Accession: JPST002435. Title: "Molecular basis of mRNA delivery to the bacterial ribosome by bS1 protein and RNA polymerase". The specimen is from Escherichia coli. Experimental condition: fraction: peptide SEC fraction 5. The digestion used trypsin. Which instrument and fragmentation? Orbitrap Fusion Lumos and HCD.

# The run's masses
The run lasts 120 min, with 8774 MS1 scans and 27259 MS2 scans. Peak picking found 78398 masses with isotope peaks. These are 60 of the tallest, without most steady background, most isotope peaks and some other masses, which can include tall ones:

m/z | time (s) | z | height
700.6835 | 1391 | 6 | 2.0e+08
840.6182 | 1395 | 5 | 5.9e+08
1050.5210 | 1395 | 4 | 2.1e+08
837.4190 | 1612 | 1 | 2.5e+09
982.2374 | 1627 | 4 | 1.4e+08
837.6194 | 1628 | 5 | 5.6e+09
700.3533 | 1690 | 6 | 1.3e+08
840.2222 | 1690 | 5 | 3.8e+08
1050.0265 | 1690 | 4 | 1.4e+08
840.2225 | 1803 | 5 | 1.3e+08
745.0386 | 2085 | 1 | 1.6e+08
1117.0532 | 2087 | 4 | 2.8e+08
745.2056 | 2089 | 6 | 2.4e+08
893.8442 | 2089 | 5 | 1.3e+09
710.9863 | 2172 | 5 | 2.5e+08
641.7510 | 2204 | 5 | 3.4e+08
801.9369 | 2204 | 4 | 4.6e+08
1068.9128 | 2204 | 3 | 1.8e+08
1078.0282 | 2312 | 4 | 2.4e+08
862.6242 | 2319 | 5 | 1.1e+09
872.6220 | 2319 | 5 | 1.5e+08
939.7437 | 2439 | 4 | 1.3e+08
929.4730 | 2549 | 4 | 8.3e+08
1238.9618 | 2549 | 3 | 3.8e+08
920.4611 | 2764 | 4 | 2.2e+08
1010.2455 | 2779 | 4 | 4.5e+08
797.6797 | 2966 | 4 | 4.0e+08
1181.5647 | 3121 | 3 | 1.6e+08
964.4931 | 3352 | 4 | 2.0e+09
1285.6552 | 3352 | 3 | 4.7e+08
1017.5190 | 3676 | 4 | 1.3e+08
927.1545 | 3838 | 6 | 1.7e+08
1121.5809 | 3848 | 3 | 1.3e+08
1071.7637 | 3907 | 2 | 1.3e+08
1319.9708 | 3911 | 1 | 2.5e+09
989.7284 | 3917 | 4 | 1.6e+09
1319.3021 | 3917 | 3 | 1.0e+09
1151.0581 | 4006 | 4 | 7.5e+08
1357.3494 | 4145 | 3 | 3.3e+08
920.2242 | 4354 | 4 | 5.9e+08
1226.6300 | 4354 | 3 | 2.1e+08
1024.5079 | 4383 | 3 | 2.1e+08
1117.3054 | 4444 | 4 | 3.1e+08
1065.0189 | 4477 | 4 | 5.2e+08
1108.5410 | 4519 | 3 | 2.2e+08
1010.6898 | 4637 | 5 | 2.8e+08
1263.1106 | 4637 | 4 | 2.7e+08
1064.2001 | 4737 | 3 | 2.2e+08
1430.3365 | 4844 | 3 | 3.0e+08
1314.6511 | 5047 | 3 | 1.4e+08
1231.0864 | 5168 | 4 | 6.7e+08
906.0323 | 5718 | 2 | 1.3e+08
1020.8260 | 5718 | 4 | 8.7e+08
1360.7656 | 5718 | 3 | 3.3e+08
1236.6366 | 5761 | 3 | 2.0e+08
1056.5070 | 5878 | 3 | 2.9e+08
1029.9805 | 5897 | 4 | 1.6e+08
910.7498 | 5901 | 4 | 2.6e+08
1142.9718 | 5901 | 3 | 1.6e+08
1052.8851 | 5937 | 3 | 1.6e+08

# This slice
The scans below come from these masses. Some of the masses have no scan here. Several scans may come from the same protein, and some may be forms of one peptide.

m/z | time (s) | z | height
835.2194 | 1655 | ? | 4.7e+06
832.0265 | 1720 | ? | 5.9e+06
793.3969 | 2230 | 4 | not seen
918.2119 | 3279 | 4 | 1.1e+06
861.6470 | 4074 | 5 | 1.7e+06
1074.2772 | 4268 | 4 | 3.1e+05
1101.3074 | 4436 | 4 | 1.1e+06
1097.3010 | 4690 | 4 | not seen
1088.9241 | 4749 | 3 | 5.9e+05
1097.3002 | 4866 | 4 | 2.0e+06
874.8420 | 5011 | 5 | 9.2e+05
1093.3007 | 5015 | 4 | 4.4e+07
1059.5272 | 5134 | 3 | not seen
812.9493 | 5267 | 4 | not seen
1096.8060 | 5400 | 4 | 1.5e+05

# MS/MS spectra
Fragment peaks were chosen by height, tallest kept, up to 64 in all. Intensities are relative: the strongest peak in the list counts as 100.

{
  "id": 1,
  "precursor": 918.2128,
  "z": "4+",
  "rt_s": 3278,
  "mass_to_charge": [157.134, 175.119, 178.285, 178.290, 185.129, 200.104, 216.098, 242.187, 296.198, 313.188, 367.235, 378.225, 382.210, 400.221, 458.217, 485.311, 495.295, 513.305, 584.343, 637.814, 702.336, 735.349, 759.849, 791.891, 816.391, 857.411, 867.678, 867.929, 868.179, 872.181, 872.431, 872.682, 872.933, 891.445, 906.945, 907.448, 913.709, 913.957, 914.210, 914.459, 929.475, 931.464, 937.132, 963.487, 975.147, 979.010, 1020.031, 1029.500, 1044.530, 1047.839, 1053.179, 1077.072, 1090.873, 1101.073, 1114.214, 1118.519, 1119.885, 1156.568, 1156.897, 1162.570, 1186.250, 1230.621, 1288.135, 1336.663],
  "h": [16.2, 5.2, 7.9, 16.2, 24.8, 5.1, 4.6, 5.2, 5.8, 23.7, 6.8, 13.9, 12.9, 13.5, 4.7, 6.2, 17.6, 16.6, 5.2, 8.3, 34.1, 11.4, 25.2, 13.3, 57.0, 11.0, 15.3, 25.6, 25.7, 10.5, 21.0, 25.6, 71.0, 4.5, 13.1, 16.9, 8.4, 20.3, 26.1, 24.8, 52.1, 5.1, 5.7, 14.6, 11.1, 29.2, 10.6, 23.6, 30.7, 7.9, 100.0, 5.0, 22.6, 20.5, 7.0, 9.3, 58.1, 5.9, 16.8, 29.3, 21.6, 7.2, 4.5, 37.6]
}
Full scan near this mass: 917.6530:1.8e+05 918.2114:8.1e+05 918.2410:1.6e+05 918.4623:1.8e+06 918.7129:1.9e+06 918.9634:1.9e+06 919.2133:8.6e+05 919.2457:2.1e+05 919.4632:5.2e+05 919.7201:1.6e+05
What each peak is: 175.119 (y1 +R), 1118.519 (y9), 637.814 (y10^2 +R), 702.336 (y11^2 +E), 759.849 (y12^2 +D), 816.391 (y13^2 +I), 872.933 (y14^2 +L), 929.475 (y15^2 +L), 979.010 (y16^2 +V), 1044.530 (y17^2 +M), 1101.073 (y18^2 +L), 1230.621 (y20^2 +C[+57.0215]V), 1288.135 (y21^2 +D), 1336.663 (y22^2 +P), 891.445 (y22^3), 937.132 (y23^3 +H), 975.147 (y24^3 +N), 1029.500 (y25^3 +Y), 1053.179 (y26^3 +A), 1090.873 (y27^3 +I), 1119.885 (y28^3 +S), 1162.570 (y29^3 +Q), 872.181 (y29^4), 1186.250 (y30^3 +A), 185.129 (b2 +IA), 313.188 (b3 +Q), 400.221 (b4 +S), 513.305 (b5 +I), 584.343 (b6 +A), 735.349 (b13^2), 791.891 (b14^2 +L), 857.411 (b15^2 +M), 906.945 (b16^2 +V), 963.487 (b17^2 +L), 1020.031 (b18^2 +L), 382.210 (b4-H2O), 495.295 (b5-H2O), 157.134 (a2), 485.311 (a5), 913.709 (precursor-H2O^4), 913.957 (precursor-NH3^4), 200.104 (internal-AQ), 216.098 (internal-QS), 872.431 (y29^4 iso1), 872.682 (y29^4 iso2), 907.448 (b16^2 iso1), 914.210 (precursor-NH3^4 iso1), 914.459 (precursor-NH3^4 iso2)
Peptide: IAQSIAYNHPDC[+57.0215]VLMVLLIDERPEEVTEMQR
Confidence: 99%
From: Transcription termination factor Rho (rho, P0AG32)

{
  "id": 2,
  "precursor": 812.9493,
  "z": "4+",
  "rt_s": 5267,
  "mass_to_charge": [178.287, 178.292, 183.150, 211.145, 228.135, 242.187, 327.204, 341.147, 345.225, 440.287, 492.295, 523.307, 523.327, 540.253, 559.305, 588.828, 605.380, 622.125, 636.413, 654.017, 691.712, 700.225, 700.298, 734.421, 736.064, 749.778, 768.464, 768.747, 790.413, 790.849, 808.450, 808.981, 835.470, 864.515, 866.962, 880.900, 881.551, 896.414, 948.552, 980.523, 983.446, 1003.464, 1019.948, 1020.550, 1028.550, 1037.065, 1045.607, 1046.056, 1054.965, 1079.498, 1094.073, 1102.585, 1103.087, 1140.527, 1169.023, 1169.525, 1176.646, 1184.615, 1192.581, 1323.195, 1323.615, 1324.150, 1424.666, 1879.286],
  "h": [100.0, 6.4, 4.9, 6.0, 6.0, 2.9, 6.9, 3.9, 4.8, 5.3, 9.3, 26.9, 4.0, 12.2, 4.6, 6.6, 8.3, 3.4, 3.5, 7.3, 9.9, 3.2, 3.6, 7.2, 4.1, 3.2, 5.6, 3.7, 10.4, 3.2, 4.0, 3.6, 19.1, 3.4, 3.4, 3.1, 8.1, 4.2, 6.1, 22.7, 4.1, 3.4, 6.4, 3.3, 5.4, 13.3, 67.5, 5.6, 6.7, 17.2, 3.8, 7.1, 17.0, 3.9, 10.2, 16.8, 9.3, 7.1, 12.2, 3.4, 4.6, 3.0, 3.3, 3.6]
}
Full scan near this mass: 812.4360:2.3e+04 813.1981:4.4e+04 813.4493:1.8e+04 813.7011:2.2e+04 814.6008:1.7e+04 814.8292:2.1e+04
What each peak is: 345.225 (y3 +VAR), 492.295 (y4 +F), 605.380 (y5 +L), 734.421 (y6 +E), 835.470 (y7 +T), 948.552 (y8 +L), 1045.607 (y9 +P), 523.307 (y9^2), 1176.646 (y10 +M), 588.828 (y10^2), 1184.615 (y20^2), 228.135 (b2 +LN), 327.204 (b3 +V), 440.287 (b4 +L), 768.464 (b7 +TLN), 881.551 (b8 +L), 980.523 (b17^2), 1037.065 (b18^2 +I), 1102.585 (b19^2 +M), 523.327 (b5-H2O), 636.413 (b6-H2O), 864.515 (b8-NH3), 1028.550 (b18-NH3^2), 1094.073 (b19-NH3^2), 808.450 (precursor-H2O^4), 183.150 (internal-LP-CO), 211.145 (internal-LP), 341.147 (internal-PQD), 1103.087 (b19^2 iso1)
Peptide: LNVLTLNLPPLRDC[+57.0215]PQDIMPLTELFVAR
Confidence: 99%
From: HTH-type transcriptional regulatory protein TyrR (tyrR, P07604)

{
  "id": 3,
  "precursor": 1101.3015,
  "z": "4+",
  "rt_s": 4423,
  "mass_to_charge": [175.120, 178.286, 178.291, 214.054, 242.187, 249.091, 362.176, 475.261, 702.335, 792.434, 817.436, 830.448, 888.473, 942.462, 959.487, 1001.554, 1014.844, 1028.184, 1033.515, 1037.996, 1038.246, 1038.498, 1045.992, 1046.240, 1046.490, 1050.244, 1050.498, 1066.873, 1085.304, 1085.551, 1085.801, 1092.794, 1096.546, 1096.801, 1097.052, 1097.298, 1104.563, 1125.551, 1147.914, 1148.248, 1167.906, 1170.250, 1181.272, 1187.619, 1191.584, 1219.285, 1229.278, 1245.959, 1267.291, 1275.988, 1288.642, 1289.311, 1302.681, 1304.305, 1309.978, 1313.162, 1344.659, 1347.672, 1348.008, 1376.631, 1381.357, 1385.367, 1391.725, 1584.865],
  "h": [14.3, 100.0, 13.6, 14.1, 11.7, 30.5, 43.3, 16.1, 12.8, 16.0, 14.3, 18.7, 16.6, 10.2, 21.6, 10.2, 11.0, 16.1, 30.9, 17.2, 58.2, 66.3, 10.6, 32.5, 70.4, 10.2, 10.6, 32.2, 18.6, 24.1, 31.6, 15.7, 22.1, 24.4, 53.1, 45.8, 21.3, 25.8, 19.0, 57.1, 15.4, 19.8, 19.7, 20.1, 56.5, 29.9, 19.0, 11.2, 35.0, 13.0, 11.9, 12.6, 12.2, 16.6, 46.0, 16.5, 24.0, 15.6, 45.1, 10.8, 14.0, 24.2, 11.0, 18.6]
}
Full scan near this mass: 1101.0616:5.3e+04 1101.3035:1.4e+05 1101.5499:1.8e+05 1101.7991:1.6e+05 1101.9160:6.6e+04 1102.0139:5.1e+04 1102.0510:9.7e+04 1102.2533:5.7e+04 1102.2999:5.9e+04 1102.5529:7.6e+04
What each peak is: 175.120 (y1 +R), 702.335 (y11^2), 1344.659 (y22^2), 942.462 (y23^3 +H), 1167.906 (y29^3), 1191.584 (y30^3 +A), 1229.278 (y31^3 +I), 1267.291 (y32^3 +N), 1309.978 (y33^3 +Q), 1347.672 (y34^3 +L), 1385.367 (y35^3 +L), 249.091 (b2 +TM[+15.9949]), 362.176 (b3 +L), 475.261 (b4 +L), 830.448 (b7 +QNI), 1085.304 (precursor-CH4SO^4), 1096.801 (precursor-H2O^4), 1097.052 (precursor-NH3^4), 1085.551 (precursor-CH4SO^4 iso1), 1085.801 (precursor-CH4SO^4 iso2), 1097.298 (precursor-NH3^4 iso1), 1348.008 (y34^3 iso1)
Peptide: TM[+15.9949]LLQNIAQSIAYNHPDC[+57.0215]VLM[+15.9949]VLLIDERPEEVTEMQR
Confidence: 85%
Could also be: something unlisted (15%)
From: Transcription termination factor Rho (rho, P0AG32)

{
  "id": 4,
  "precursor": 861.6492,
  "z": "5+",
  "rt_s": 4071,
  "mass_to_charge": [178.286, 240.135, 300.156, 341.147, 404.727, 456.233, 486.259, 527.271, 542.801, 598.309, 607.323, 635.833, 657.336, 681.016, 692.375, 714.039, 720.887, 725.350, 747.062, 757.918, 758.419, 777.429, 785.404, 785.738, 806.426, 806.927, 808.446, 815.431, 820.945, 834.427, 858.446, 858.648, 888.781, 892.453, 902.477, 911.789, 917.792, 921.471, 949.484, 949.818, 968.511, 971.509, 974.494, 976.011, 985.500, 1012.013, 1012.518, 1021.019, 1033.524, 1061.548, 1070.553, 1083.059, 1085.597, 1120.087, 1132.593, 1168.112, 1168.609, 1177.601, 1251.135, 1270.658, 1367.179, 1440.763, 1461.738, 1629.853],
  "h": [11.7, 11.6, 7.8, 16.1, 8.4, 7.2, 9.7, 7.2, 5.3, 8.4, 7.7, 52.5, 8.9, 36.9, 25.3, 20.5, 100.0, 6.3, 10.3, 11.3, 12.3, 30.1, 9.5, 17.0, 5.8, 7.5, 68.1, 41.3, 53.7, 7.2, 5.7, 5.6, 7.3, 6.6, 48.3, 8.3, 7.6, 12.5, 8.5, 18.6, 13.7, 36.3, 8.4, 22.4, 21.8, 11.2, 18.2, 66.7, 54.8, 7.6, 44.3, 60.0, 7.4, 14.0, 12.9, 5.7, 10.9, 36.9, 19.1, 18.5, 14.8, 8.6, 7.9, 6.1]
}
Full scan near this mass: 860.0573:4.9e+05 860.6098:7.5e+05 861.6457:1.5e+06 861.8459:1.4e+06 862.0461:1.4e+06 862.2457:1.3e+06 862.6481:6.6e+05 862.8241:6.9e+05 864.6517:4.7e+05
What each peak is: 456.233 (y4), 527.271 (y5 +A), 598.309 (y6 +A), 808.446 (y8 +PI), 404.727 (y8^2), 971.509 (y9 +Y), 486.259 (y9^2), 542.801 (y10^2 +I), 607.323 (y11^2 +E), 1270.658 (y12 +G), 635.833 (y12^2), 692.375 (y13^2 +L), 1440.763 (y14 +G), 720.887 (y14^2), 777.429 (y15^2 +L), 820.945 (y16^2 +S), 902.477 (y17^2 +Y), 976.011 (y18^2 +F), 1033.524 (y19^2 +D), 1083.059 (y20^2 +V), 1132.593 (y21^2 +V), 1168.112 (y22^2 +A), 892.453 (y25^3 +PDQ), 757.918 (b14^2), 1629.853 (b15 +D), 815.431 (b15^2), 921.471 (b17^2 +PD), 985.500 (b18^2 +Q), 657.336 (b18^3), 1021.019 (b19^2 +A), 681.016 (b19^3), 1070.553 (b20^2 +V), 714.039 (b20^3), 1120.087 (b21^2 +V), 747.062 (b21^3), 1177.601 (b22^2 +D), 785.404 (b22^3), 1251.135 (b23^2 +F), 834.427 (b23^3), 888.781 (b24^3 +Y), 917.792 (b25^3 +S), 974.494 (b27^3 +LG), 240.135 (b2-H2O), 806.426 (b15-H2O^2), 1012.013 (b19-H2O^2), 1061.548 (b20-H2O^2), 1367.179 (b25-H2O^2), 300.156 (internal-LGE), 341.147 (internal-PDQ), 758.419 (b14^2 iso1), 785.738 (b22^3 iso1), 806.927 (b15-H2O^2 iso1), 1012.518 (b19-H2O^2 iso1), 1168.609 (y22^2 iso1)
Peptide: EKPTFLVANKTDGLDPDQAVVDFYSLGLGEIYPIAASHGR
Confidence: 99%
From: GTPase Der (der, P0A6P6)

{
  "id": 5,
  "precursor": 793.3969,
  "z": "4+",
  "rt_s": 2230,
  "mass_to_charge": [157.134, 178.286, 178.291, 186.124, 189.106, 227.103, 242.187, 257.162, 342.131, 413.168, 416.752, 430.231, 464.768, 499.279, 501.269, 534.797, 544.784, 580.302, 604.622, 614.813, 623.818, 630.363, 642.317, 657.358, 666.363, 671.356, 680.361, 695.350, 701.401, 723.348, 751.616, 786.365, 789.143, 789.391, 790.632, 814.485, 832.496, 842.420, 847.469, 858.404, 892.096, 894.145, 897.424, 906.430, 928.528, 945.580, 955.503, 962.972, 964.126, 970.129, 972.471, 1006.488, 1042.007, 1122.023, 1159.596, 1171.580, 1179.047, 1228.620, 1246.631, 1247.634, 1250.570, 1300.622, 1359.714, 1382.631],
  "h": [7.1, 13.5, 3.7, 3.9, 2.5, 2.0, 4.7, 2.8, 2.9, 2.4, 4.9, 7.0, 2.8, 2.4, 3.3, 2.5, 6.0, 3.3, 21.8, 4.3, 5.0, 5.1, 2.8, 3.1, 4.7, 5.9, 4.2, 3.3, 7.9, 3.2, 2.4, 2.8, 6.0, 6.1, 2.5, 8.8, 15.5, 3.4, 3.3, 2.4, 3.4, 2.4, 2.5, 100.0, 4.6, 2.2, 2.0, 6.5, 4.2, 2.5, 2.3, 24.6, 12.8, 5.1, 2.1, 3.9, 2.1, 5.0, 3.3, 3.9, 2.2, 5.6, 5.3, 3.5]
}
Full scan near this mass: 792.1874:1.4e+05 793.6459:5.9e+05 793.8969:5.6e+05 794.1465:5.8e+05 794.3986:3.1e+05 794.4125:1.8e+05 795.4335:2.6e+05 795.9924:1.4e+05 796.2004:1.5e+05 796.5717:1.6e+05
What each peak is: 430.231 (y4), 501.269 (y5 +A), 695.350 (y7 +GH), 842.420 (y8 +F), 955.503 (y9 +L), 1171.580 (y11 +SE), 1300.622 (y12 +E), 906.430 (y17^2), 604.622 (y17^3), 962.972 (y18^2 +I), 642.317 (y18^3), 1006.488 (y19^2 +S), 1042.007 (y20^2 +A), 1122.023 (y21^2 +C[+57.0215]), 1179.047 (y22^2 +N), 786.365 (y22^3), 257.162 (b3 +AGK), 630.363 (b6 +PYL), 701.401 (b7 +A), 814.485 (b8 +L), 928.528 (b9 +N), 464.768 (b9^2), 544.784 (b10^2 +C[+57.0215]), 1159.596 (b11 +A), 580.302 (b11^2), 1246.631 (b12 +S), 623.818 (b12^2), 1359.714 (b13 +I), 680.361 (b13^2), 186.124 (y2-H2O), 897.424 (y17-H2O^2), 1228.620 (b12-H2O), 614.813 (b12-H2O^2), 671.356 (b13-H2O^2), 789.143 (precursor-NH3^4), 227.103 (internal-PE), 342.131 (internal-PED), 413.168 (internal-PEDA), 789.391 (precursor-NH3^4 iso1), 1247.634 (b12 iso1)
Peptide: AGKPYLALNC[+57.0215]ASIPEDAVESELFGHAPEGK
Confidence: 99%
From: HTH-type transcriptional regulatory protein TyrR (tyrR, P07604)

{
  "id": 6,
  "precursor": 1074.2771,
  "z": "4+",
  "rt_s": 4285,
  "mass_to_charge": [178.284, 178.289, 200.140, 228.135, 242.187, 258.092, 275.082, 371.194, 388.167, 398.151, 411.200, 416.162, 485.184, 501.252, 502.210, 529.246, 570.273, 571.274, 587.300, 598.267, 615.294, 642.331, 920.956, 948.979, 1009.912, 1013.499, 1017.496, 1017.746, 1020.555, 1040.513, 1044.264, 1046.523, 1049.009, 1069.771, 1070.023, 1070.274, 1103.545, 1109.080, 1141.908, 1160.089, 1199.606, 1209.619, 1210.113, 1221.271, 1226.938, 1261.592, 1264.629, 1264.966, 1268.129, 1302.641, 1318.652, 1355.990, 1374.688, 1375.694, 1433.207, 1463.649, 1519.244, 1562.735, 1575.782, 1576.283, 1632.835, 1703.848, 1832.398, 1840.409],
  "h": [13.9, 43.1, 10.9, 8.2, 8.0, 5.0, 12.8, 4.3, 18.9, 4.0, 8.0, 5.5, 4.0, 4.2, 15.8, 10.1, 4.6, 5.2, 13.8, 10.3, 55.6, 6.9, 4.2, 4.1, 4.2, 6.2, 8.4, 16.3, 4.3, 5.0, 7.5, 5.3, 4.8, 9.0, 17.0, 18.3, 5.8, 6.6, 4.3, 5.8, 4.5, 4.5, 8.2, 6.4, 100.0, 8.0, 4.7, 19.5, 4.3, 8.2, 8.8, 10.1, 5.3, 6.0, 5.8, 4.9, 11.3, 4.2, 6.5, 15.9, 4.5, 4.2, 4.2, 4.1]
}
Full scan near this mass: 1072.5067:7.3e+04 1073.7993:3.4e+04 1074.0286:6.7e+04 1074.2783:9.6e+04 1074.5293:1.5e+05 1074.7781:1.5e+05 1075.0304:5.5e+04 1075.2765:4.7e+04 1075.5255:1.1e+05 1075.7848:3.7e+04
What each peak is: 1261.592 (y11), 1463.649 (y13 +SD), 1562.735 (y14 +V), 1268.129 (y23^2), 1318.652 (y24^2 +T), 1013.499 (y28^3), 1576.283 (y29^2 +L), 1632.835 (y30^2 +L), 1840.409 (y34^2), 1264.966 (y35^3 +I), 1017.496 (y37^4 +C[+57.0215]N), 228.135 (b2 +NL), 388.167 (b3 +C[+57.0215]), 502.210 (b4 +N), 615.294 (b5 +I), 485.184 (b4-NH3), 598.267 (b5-NH3), 200.140 (a2), 587.300 (a5), 1069.771 (precursor-H2O^4), 1070.023 (precursor-NH3^4), 416.162 (internal-PC[+57.0215]SA), 501.252 (internal-LC[+57.0215]NI), 529.246 (internal-PC[+57.0215]SAL), 642.331 (internal-PC[+57.0215]SALL), 1017.746 (y37^4 iso1), 1070.274 (precursor-NH3^4 iso1)
Peptide: NLC[+57.0215]NIPC[+57.0215]SALLSSDITASVN[+0.9840]C[+57.0215]AKKIVSDGNGMNAWVAWR
Confidence: 70%
Could also be: NLC[+57.0215]NIPC[+57.0215]SALLSSDITASVNC[+57.0215]AKKIVSDGNGMNAWVAWR via the M+1 peak (5%); something unlisted (25%)
A deamidated peptide is hard to tell from a heavier isotope of the unmodified one.
From: Lysozyme C (LYZ, P00698, Gallus gallus), a common contaminant, if the peptide is right

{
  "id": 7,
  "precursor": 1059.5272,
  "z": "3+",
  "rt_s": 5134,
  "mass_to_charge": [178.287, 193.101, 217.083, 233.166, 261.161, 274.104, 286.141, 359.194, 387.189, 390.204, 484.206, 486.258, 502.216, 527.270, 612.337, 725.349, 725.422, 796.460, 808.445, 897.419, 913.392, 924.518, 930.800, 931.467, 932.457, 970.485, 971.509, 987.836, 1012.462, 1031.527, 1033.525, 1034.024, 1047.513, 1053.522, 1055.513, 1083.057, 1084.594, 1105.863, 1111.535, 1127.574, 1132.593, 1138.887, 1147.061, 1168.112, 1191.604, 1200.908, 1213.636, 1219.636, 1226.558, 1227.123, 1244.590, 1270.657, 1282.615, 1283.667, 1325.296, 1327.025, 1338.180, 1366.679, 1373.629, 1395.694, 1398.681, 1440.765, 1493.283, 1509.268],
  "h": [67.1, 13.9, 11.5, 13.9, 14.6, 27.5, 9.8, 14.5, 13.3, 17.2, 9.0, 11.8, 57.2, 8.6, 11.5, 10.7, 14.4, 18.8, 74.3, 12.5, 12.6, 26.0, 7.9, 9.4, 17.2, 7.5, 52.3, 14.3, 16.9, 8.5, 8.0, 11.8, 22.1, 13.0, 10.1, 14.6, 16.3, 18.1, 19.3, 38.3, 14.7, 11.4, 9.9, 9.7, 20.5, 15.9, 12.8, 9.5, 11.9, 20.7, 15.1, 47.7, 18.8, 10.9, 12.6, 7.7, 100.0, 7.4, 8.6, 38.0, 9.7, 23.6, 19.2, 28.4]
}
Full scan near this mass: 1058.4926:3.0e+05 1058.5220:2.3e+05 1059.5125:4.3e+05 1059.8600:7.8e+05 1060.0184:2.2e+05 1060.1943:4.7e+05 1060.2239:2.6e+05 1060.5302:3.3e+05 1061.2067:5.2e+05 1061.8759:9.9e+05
Relative to scan 4, this peptide measures about 1127.65 Da lighter. Shared peaks include that scan's y9, y9^2, y12, y14, y19^2, y20^2, y21^2 and y22^2. Shifted by that mass: scan 4's b15 to 502.216 (b5 here).
What each peak is: 527.270 (y5), 808.445 (y8 +PIA), 971.509 (y9 +Y), 486.258 (y9^2), 1084.594 (y10 +I), 1213.636 (y11 +E), 1270.657 (y12 +G), 1440.765 (y14 +GL), 1033.525 (y19^2), 1083.057 (y20^2 +V), 1132.593 (y21^2 +V), 1168.112 (y22^2 +A), 1338.180 (y25^2 +PDQ), 1395.694 (y26^2 +D), 217.083 (b2 +TD), 274.104 (b3 +G), 387.189 (b4 +L), 502.216 (b5 +D), 913.392 (b9), 1012.462 (b10 +V), 1111.535 (b11 +V), 1226.558 (b12 +D), 1373.629 (b13 +F), 484.206 (b5-H2O), 359.194 (a4), 1053.522 (precursor-H2O^3), 286.141 (internal-DGL), 1034.024 (y19^2 iso1)
Peptide: TDGLDPDQAVVDFYSLGLGEIYPIAASHGR
Confidence: 99%
From: GTPase Der (der, P0A6P6)

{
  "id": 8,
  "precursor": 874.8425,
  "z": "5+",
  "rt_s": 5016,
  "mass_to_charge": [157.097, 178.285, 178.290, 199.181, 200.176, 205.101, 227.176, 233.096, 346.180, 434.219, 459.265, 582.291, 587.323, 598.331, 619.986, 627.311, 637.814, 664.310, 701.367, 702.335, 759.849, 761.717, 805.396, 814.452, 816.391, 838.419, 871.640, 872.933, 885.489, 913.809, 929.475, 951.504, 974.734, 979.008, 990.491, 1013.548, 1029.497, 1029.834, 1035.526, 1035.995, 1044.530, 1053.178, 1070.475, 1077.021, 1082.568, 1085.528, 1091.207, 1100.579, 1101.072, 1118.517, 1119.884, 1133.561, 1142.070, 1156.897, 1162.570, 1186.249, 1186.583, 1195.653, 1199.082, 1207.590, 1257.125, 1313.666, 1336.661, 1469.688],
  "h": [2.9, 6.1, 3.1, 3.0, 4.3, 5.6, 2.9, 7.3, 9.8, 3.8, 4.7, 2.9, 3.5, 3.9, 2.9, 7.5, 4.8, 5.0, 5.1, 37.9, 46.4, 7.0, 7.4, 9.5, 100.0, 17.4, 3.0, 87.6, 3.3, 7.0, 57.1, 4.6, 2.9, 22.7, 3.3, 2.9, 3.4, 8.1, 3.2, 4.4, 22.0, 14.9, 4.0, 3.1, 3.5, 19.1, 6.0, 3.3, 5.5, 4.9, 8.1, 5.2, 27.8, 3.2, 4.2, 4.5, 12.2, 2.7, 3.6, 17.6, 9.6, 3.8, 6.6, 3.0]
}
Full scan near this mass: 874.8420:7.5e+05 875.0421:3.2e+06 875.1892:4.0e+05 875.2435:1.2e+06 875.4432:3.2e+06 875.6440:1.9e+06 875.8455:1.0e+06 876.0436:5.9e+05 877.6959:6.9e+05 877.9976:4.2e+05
Against scan 1, this peptide measures about 700.35 Da heavier. The peaks in common include that scan's y17^2, y18^2, y22^2, y25^3, y26^3, y28^3, y29^3 and y30^3. Moved by the same mass, divided by the ion's charge: that scan's b2 to 885.489 (b8 here), b3 to 1013.548 (b9 here), b4 to 1100.579 (b10 here), b13^2 to 1085.528 (b19^2 here), b14^2 to 1142.070 (b20^2 here).
What each peak is: 434.219 (y3 +MQR), 664.310 (y5 +TE), 1118.517 (y9), 637.814 (y10^2 +R), 702.335 (y11^2 +E), 759.849 (y12^2 +D), 816.391 (y13^2 +I), 872.933 (y14^2 +L), 582.291 (y14^3), 929.475 (y15^2 +L), 619.986 (y15^3), 979.008 (y16^2 +V), 1044.530 (y17^2 +M), 1101.072 (y18^2 +L), 1336.661 (y22^2), 1029.497 (y25^3 +YNH), 1053.178 (y26^3 +A), 1119.884 (y28^3 +SI), 1162.570 (y29^3 +Q), 1186.249 (y30^3 +A), 233.096 (b2 +TM), 346.180 (b3 +L), 459.265 (b4 +L), 587.323 (b5 +Q), 701.367 (b6 +N), 814.452 (b7 +I), 885.489 (b8 +A), 1013.548 (b9 +Q), 1100.579 (b10 +S), 1035.995 (b18^2), 1085.528 (b19^2 +V), 1142.070 (b20^2 +L), 1207.590 (b21^2 +M), 1257.125 (b22^2 +V), 1313.666 (b23^2 +L), 1035.526 (y17-H2O^2), 1082.568 (b10-H2O), 1195.653 (b11-H2O), 1077.021 (b19-NH3^2), 1133.561 (b20-NH3^2), 1199.082 (b21-NH3^2), 205.101 (a2), 199.181 (internal-LL-CO), 227.176 (internal-LL), 1029.834 (y25^3 iso1), 1186.583 (y30^3 iso1)
Peptide: TMLLQNIAQSIAYNHPDC[+57.0215]VLMVLLIDERPEEVTEMQR
Confidence: 99%
From: Transcription termination factor Rho (rho, P0AG32)

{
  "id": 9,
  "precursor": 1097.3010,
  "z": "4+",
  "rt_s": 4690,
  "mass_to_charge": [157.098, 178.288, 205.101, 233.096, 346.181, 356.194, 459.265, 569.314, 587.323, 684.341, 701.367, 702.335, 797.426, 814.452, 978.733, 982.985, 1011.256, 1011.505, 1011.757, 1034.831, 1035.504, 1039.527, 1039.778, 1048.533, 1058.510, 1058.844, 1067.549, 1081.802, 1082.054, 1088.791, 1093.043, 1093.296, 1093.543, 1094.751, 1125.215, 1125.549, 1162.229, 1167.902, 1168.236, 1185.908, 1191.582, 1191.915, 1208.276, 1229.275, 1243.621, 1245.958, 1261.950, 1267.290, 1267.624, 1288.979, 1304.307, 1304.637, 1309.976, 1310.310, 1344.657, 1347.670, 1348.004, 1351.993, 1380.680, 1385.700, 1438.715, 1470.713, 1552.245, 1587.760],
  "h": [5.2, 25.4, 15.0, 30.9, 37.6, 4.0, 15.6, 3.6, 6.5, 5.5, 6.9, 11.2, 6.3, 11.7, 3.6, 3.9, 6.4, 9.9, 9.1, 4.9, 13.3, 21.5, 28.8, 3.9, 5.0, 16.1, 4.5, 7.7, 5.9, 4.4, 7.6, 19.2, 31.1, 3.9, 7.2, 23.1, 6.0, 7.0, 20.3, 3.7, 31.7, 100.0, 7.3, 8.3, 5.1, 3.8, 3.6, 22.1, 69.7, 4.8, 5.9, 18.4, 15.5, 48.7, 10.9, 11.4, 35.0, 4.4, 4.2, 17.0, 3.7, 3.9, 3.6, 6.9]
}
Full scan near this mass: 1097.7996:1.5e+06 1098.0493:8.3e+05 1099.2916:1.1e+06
Against scan 3, the neutral mass is about 16.00 Da lighter. Recurring here: that scan's y11^2, y22^2, y29^3, y30^3, y31^3, y32^3, y33^3 and y34^3. Moved by the same mass: that scan's b2 to 233.096, b3 to 346.181, b4 to 459.265, b7 to 814.452.
What each peak is: 702.335 (y11^2), 1344.657 (y22^2), 1034.831 (y25^3 +YNH), 1058.510 (y26^3 +A), 1125.215 (y28^3 +SI), 1167.902 (y29^3 +Q), 1191.582 (y30^3 +A), 1229.275 (y31^3 +I), 1267.290 (y32^3 +N), 1309.976 (y33^3 +Q), 1347.670 (y34^3 +L), 233.096 (b2 +TM), 346.181 (b3 +L), 459.265 (b4 +L), 587.323 (b5 +Q), 701.367 (b6 +N), 814.452 (b7 +I), 569.314 (b5-H2O), 684.341 (b6-NH3), 797.426 (b7-NH3), 205.101 (a2), 1093.043 (precursor-NH3^4), 356.194 (internal-LQN), 1058.844 (y26^3 iso1), 1093.296 (precursor-NH3^4 iso1), 1093.543 (precursor-NH3^4 iso2), 1125.549 (y28^3 iso1), 1168.236 (y29^3 iso1), 1191.915 (y30^3 iso1), 1267.624 (y32^3 iso1), 1310.310 (y33^3 iso1), 1348.004 (y34^3 iso1)
Peptide: TMLLQNIAQSIAYNHPDC[+57.0215]VLM[+15.9949]VLLIDERPEEVTEMQR
Confidence: 85%
Could also be: TMLLQNIAQSIAYNHPDC[+57.0215]VLMVLLIDERPEEVTEM[+15.9949]QR (5%)
The doubt is over which residue is modified.
From: Transcription termination factor Rho (rho, P0AG32)

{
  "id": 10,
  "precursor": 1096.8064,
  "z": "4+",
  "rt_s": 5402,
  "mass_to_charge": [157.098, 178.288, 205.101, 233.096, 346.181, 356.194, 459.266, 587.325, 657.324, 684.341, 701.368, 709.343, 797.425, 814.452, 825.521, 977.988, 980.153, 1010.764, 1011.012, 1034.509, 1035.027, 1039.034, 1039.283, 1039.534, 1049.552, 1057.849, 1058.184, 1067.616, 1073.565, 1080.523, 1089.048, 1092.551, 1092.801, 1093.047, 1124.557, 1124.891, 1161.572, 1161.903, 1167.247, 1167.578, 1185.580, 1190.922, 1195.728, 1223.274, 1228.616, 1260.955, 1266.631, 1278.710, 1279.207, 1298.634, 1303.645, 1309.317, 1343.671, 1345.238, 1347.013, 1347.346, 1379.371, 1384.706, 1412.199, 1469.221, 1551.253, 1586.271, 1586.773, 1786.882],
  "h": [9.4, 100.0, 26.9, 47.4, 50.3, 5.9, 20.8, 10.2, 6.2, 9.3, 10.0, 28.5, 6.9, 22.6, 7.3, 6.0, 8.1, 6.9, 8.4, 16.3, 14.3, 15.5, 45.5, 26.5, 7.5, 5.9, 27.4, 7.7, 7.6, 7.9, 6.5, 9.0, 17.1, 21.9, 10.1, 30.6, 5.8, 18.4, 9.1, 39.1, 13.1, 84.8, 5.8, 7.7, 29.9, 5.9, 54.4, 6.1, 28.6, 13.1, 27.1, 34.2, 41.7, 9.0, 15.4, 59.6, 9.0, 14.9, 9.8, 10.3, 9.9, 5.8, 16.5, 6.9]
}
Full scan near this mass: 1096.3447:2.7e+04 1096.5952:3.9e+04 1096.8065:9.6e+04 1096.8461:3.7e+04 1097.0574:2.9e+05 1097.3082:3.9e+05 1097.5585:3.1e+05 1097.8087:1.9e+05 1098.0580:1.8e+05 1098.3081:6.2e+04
What each peak is: 709.343 (y11^2), 1343.671 (y22^2), 1412.199 (y23^2 +H), 1469.221 (y24^2 +N), 1586.271 (y26^2 +AY), 1057.849 (y26^3), 1124.557 (y28^3 +SI), 1167.247 (y29^3 +Q), 1190.922 (y30^3 +A), 1228.616 (y31^3 +I), 1266.631 (y32^3 +N), 1309.317 (y33^3 +Q), 1347.013 (y34^3 +L), 1384.706 (y35^3 +L), 233.096 (b2 +TM), 346.181 (b3 +L), 459.266 (b4 +L), 587.325 (b5 +Q), 701.368 (b6 +N), 814.452 (b7 +I), 684.341 (b6-NH3), 797.425 (b7-NH3), 205.101 (a2), 1092.551 (precursor-NH3^4), 356.194 (internal-LQN), 1092.801 (precursor-NH3^4 iso1), 1093.047 (precursor-NH3^4 iso2), 1124.891 (y28^3 iso1), 1347.346 (y34^3 iso1), 1586.773 (y26^2 iso1)
Peptide: TMLLQNIAQSIAYNHPDC[+57.0215]VLMVLLIDERPEEVTE[+14.0157]MQR
Confidence: 10%
Could also be: TMLLQNIAQSIAYNHPDC[+57.0215]VLMVLLIDE[+14.0157]RPEEVTEMQR (10%); TMLLQNIAQSIAYNHPDC[+57.0215]VLMVLLIDERPE[+14.0157]EVTEMQR (10%); TMLLQNIAQSIAYNHPDC[+57.0215]VLMVLLIDERPEE[+14.0157]VTEMQR (10%); something unlisted (60%)
The doubt is over which residue is modified.
From: Transcription termination factor Rho (rho, P0AG32), if the peptide is right

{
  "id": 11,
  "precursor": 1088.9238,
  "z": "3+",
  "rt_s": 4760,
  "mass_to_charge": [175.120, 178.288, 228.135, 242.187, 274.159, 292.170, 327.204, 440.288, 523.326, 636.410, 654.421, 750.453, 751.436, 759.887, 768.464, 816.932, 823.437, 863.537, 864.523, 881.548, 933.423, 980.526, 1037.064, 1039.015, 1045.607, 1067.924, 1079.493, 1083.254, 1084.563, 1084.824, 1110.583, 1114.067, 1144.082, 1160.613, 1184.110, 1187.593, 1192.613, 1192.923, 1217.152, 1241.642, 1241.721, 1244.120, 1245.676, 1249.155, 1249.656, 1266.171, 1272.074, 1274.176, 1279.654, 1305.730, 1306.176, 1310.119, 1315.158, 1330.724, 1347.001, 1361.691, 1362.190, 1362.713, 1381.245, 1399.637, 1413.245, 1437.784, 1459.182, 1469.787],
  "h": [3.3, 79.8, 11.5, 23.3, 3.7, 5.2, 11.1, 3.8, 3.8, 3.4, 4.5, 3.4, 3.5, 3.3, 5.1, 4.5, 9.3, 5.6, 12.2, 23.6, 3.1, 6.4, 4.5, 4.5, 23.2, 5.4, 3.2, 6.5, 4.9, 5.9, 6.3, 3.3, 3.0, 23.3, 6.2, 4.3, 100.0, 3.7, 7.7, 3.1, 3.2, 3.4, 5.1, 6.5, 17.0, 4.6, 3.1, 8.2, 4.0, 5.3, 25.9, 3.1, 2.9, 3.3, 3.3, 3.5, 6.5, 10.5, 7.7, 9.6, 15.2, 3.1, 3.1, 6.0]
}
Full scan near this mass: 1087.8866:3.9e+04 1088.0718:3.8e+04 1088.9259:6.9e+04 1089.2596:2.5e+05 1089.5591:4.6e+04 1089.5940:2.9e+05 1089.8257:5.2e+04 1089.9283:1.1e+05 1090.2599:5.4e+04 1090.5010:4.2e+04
Against scan 2, this peptide measures about 15.98 Da heavier. Shared peaks include scan 2's b2, b3, b4, b7, b8, b17^2, b18^2 and y9. Moved by the same mass, divided by the ion's charge: that scan's b19^2 to 1110.583, y20^2 to 1192.613.
What each peak is: 175.120 (y1 +R), 1045.607 (y9), 1305.730 (y11 +IM[+15.9949]), 823.437 (y14^2 +PQD), 1039.015 (y17^2 +RDC[+57.0215]), 1144.082 (y19^2 +PL), 1192.613 (y20^2 +P), 1249.155 (y21^2 +L), 1306.176 (y22^2 +N), 1362.713 (y23^2 +L), 1413.245 (y24^2 +T), 1469.787 (y25^2 +L), 228.135 (b2 +LN), 327.204 (b3 +V), 440.288 (b4 +L), 654.421 (b6 +TL), 768.464 (b7 +N), 881.548 (b8 +L), 980.526 (b17^2), 1037.064 (b18^2 +I), 1110.583 (b19^2 +M[+15.9949]), 1266.171 (b22^2 +PLT), 1241.721 (y11-CH4SO), 1160.613 (y20-CH4SO^2), 1217.152 (y21-CH4SO^2), 1274.176 (y22-CH4SO^2), 1330.724 (y23-CH4SO^2), 1381.245 (y24-CH4SO^2), 1437.784 (y25-CH4SO^2), 523.326 (b5-H2O), 636.410 (b6-H2O), 750.453 (b7-H2O), 751.436 (b7-NH3), 863.537 (b8-H2O), 864.523 (b8-NH3), 1083.254 (precursor-NH3^3), 1249.656 (y21^2 iso1)
Peptide: LNVLTLNLPPLRDC[+57.0215]PQDIM[+15.9949]PLTELFVAR
Confidence: 99%
From: HTH-type transcriptional regulatory protein TyrR (tyrR, P07604)

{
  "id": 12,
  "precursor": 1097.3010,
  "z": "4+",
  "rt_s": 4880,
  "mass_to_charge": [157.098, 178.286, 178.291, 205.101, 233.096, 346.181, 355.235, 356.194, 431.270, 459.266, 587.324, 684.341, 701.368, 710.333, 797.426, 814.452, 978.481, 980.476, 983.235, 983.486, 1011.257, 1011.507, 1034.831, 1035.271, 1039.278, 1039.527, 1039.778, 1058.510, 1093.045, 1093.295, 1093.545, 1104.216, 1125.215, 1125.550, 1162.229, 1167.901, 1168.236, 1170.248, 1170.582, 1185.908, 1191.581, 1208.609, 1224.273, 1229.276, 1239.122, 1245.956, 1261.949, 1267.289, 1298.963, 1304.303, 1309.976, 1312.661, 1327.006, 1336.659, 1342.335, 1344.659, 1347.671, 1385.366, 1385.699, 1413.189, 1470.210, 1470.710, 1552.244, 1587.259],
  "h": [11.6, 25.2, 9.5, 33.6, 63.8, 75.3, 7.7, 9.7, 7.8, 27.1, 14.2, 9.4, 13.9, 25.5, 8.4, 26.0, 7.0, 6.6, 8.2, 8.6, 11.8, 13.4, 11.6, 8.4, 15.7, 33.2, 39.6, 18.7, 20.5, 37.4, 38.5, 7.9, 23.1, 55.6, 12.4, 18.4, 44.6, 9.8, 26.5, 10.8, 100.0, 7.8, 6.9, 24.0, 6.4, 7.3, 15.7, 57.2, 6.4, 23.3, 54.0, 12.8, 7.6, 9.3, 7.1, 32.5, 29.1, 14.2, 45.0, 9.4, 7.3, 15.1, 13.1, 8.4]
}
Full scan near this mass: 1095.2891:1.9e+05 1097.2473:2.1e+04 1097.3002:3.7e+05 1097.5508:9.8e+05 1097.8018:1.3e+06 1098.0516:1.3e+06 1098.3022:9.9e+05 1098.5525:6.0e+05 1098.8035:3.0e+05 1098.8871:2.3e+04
Same precursor as scan 9, but 3 min later. A modification may sit on another residue here, which would move the fragments between the two sites. Shared peaks include that scan's y26^3, y28^3, y29^3, y30^3, y31^3, y32^3, y33^3 and y34^3.
What each peak is: 710.333 (y11^2), 1344.659 (y22^2), 1413.189 (y23^2 +H), 1470.210 (y24^2 +N), 980.476 (y24^3), 1034.831 (y25^3 +Y), 1587.259 (y26^2 +A), 1058.510 (y26^3), 1125.215 (y28^3 +SI), 1167.901 (y29^3 +Q), 1191.581 (y30^3 +A), 1229.276 (y31^3 +I), 1267.289 (y32^3 +N), 1309.976 (y33^3 +Q), 1347.671 (y34^3 +L), 1385.366 (y35^3 +L), 1039.278 (y35^4), 233.096 (b2 +TM), 346.181 (b3 +L), 459.266 (b4 +L), 587.324 (b5 +Q), 701.368 (b6 +N), 814.452 (b7 +I), 1312.661 (y22-CH4SO^2), 684.341 (b6-NH3), 797.426 (b7-NH3), 205.101 (a2), 431.270 (a4), 1093.045 (precursor-NH3^4), 355.235 (internal-LLQ), 356.194 (internal-LQN), 1039.527 (y35^4 iso1), 1039.778 (y35^4 iso2), 1093.295 (precursor-NH3^4 iso1), 1093.545 (precursor-NH3^4 iso2), 1125.550 (y28^3 iso1), 1168.236 (y29^3 iso1), 1385.699 (y35^3 iso1), 1470.710 (y24^2 iso1)
Peptide: TMLLQNIAQSIAYNHPDC[+57.0215]VLMVLLIDERPEEVTEM[+15.9949]QR
Confidence: 85%
Could also be: something unlisted (15%)
From: Transcription termination factor Rho (rho, P0AG32)

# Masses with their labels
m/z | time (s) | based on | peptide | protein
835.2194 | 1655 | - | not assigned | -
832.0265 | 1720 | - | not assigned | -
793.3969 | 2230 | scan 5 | AGKPYLALNC[+57.0215]ASIPEDAVESELFGHAPEGK | tyrR
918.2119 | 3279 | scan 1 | IAQSIAYNHPDC[+57.0215]VLMVLLIDERPEEVTEMQR | rho
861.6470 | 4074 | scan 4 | EKPTFLVANKTDGLDPDQAVVDFYSLGLGEIYPIAASHGR | der
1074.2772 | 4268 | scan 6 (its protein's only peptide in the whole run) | NLC[+57.0215]NIPC[+57.0215]SALLSSDITASVN[+0.9840]C[+57.0215]AKKIVSDGNGMNAWVAWR (uncertain) | LYZ of Gallus gallus, a contaminant, if the peptide is right (rests on one peptide)
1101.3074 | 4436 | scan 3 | TM[+15.9949]LLQNIAQSIAYNHPDC[+57.0215]VLM[+15.9949]VLLIDERPEEVTEMQR | rho
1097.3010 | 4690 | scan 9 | TMLLQNIAQSIAYNHPDC[+57.0215]VLM[+15.9949]VLLIDERPEEVTEMQR (site uncertain) | rho
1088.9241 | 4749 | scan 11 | LNVLTLNLPPLRDC[+57.0215]PQDIM[+15.9949]PLTELFVAR | tyrR
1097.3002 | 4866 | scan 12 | TMLLQNIAQSIAYNHPDC[+57.0215]VLMVLLIDERPEEVTEM[+15.9949]QR | rho
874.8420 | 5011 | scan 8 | TMLLQNIAQSIAYNHPDC[+57.0215]VLMVLLIDERPEEVTEMQR | rho
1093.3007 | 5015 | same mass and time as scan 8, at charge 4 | TMLLQNIAQSIAYNHPDC[+57.0215]VLMVLLIDERPEEVTEMQR | rho
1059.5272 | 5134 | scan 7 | TDGLDPDQAVVDFYSLGLGEIYPIAASHGR | der
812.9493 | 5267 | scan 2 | LNVLTLNLPPLRDC[+57.0215]PQDIMPLTELFVAR | tyrR
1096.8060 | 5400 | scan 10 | TMLLQNIAQSIAYNHPDC[+57.0215]VLMVLLIDERPEEVTE[+14.0157]MQR (only a guess) | rho, if the peptide is right

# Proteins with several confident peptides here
- Scans 1, 3, 8, 9 and 12: 2 peptides of Transcription termination factor Rho (rho, P0AG32). These scans cover residues 185-221 of its 419 residues. Scan 10 may belong here too.
- Scans 2, 5 and 11: 2 peptides of HTH-type transcriptional regulatory protein TyrR (tyrR, P07604). These scans cover residues 254-283 and 360-387 of its 513 residues.
- Scans 4 and 7: 2 peptides of GTPase Der (der, P0A6P6). These scans cover residues 110-149 of its 490 residues.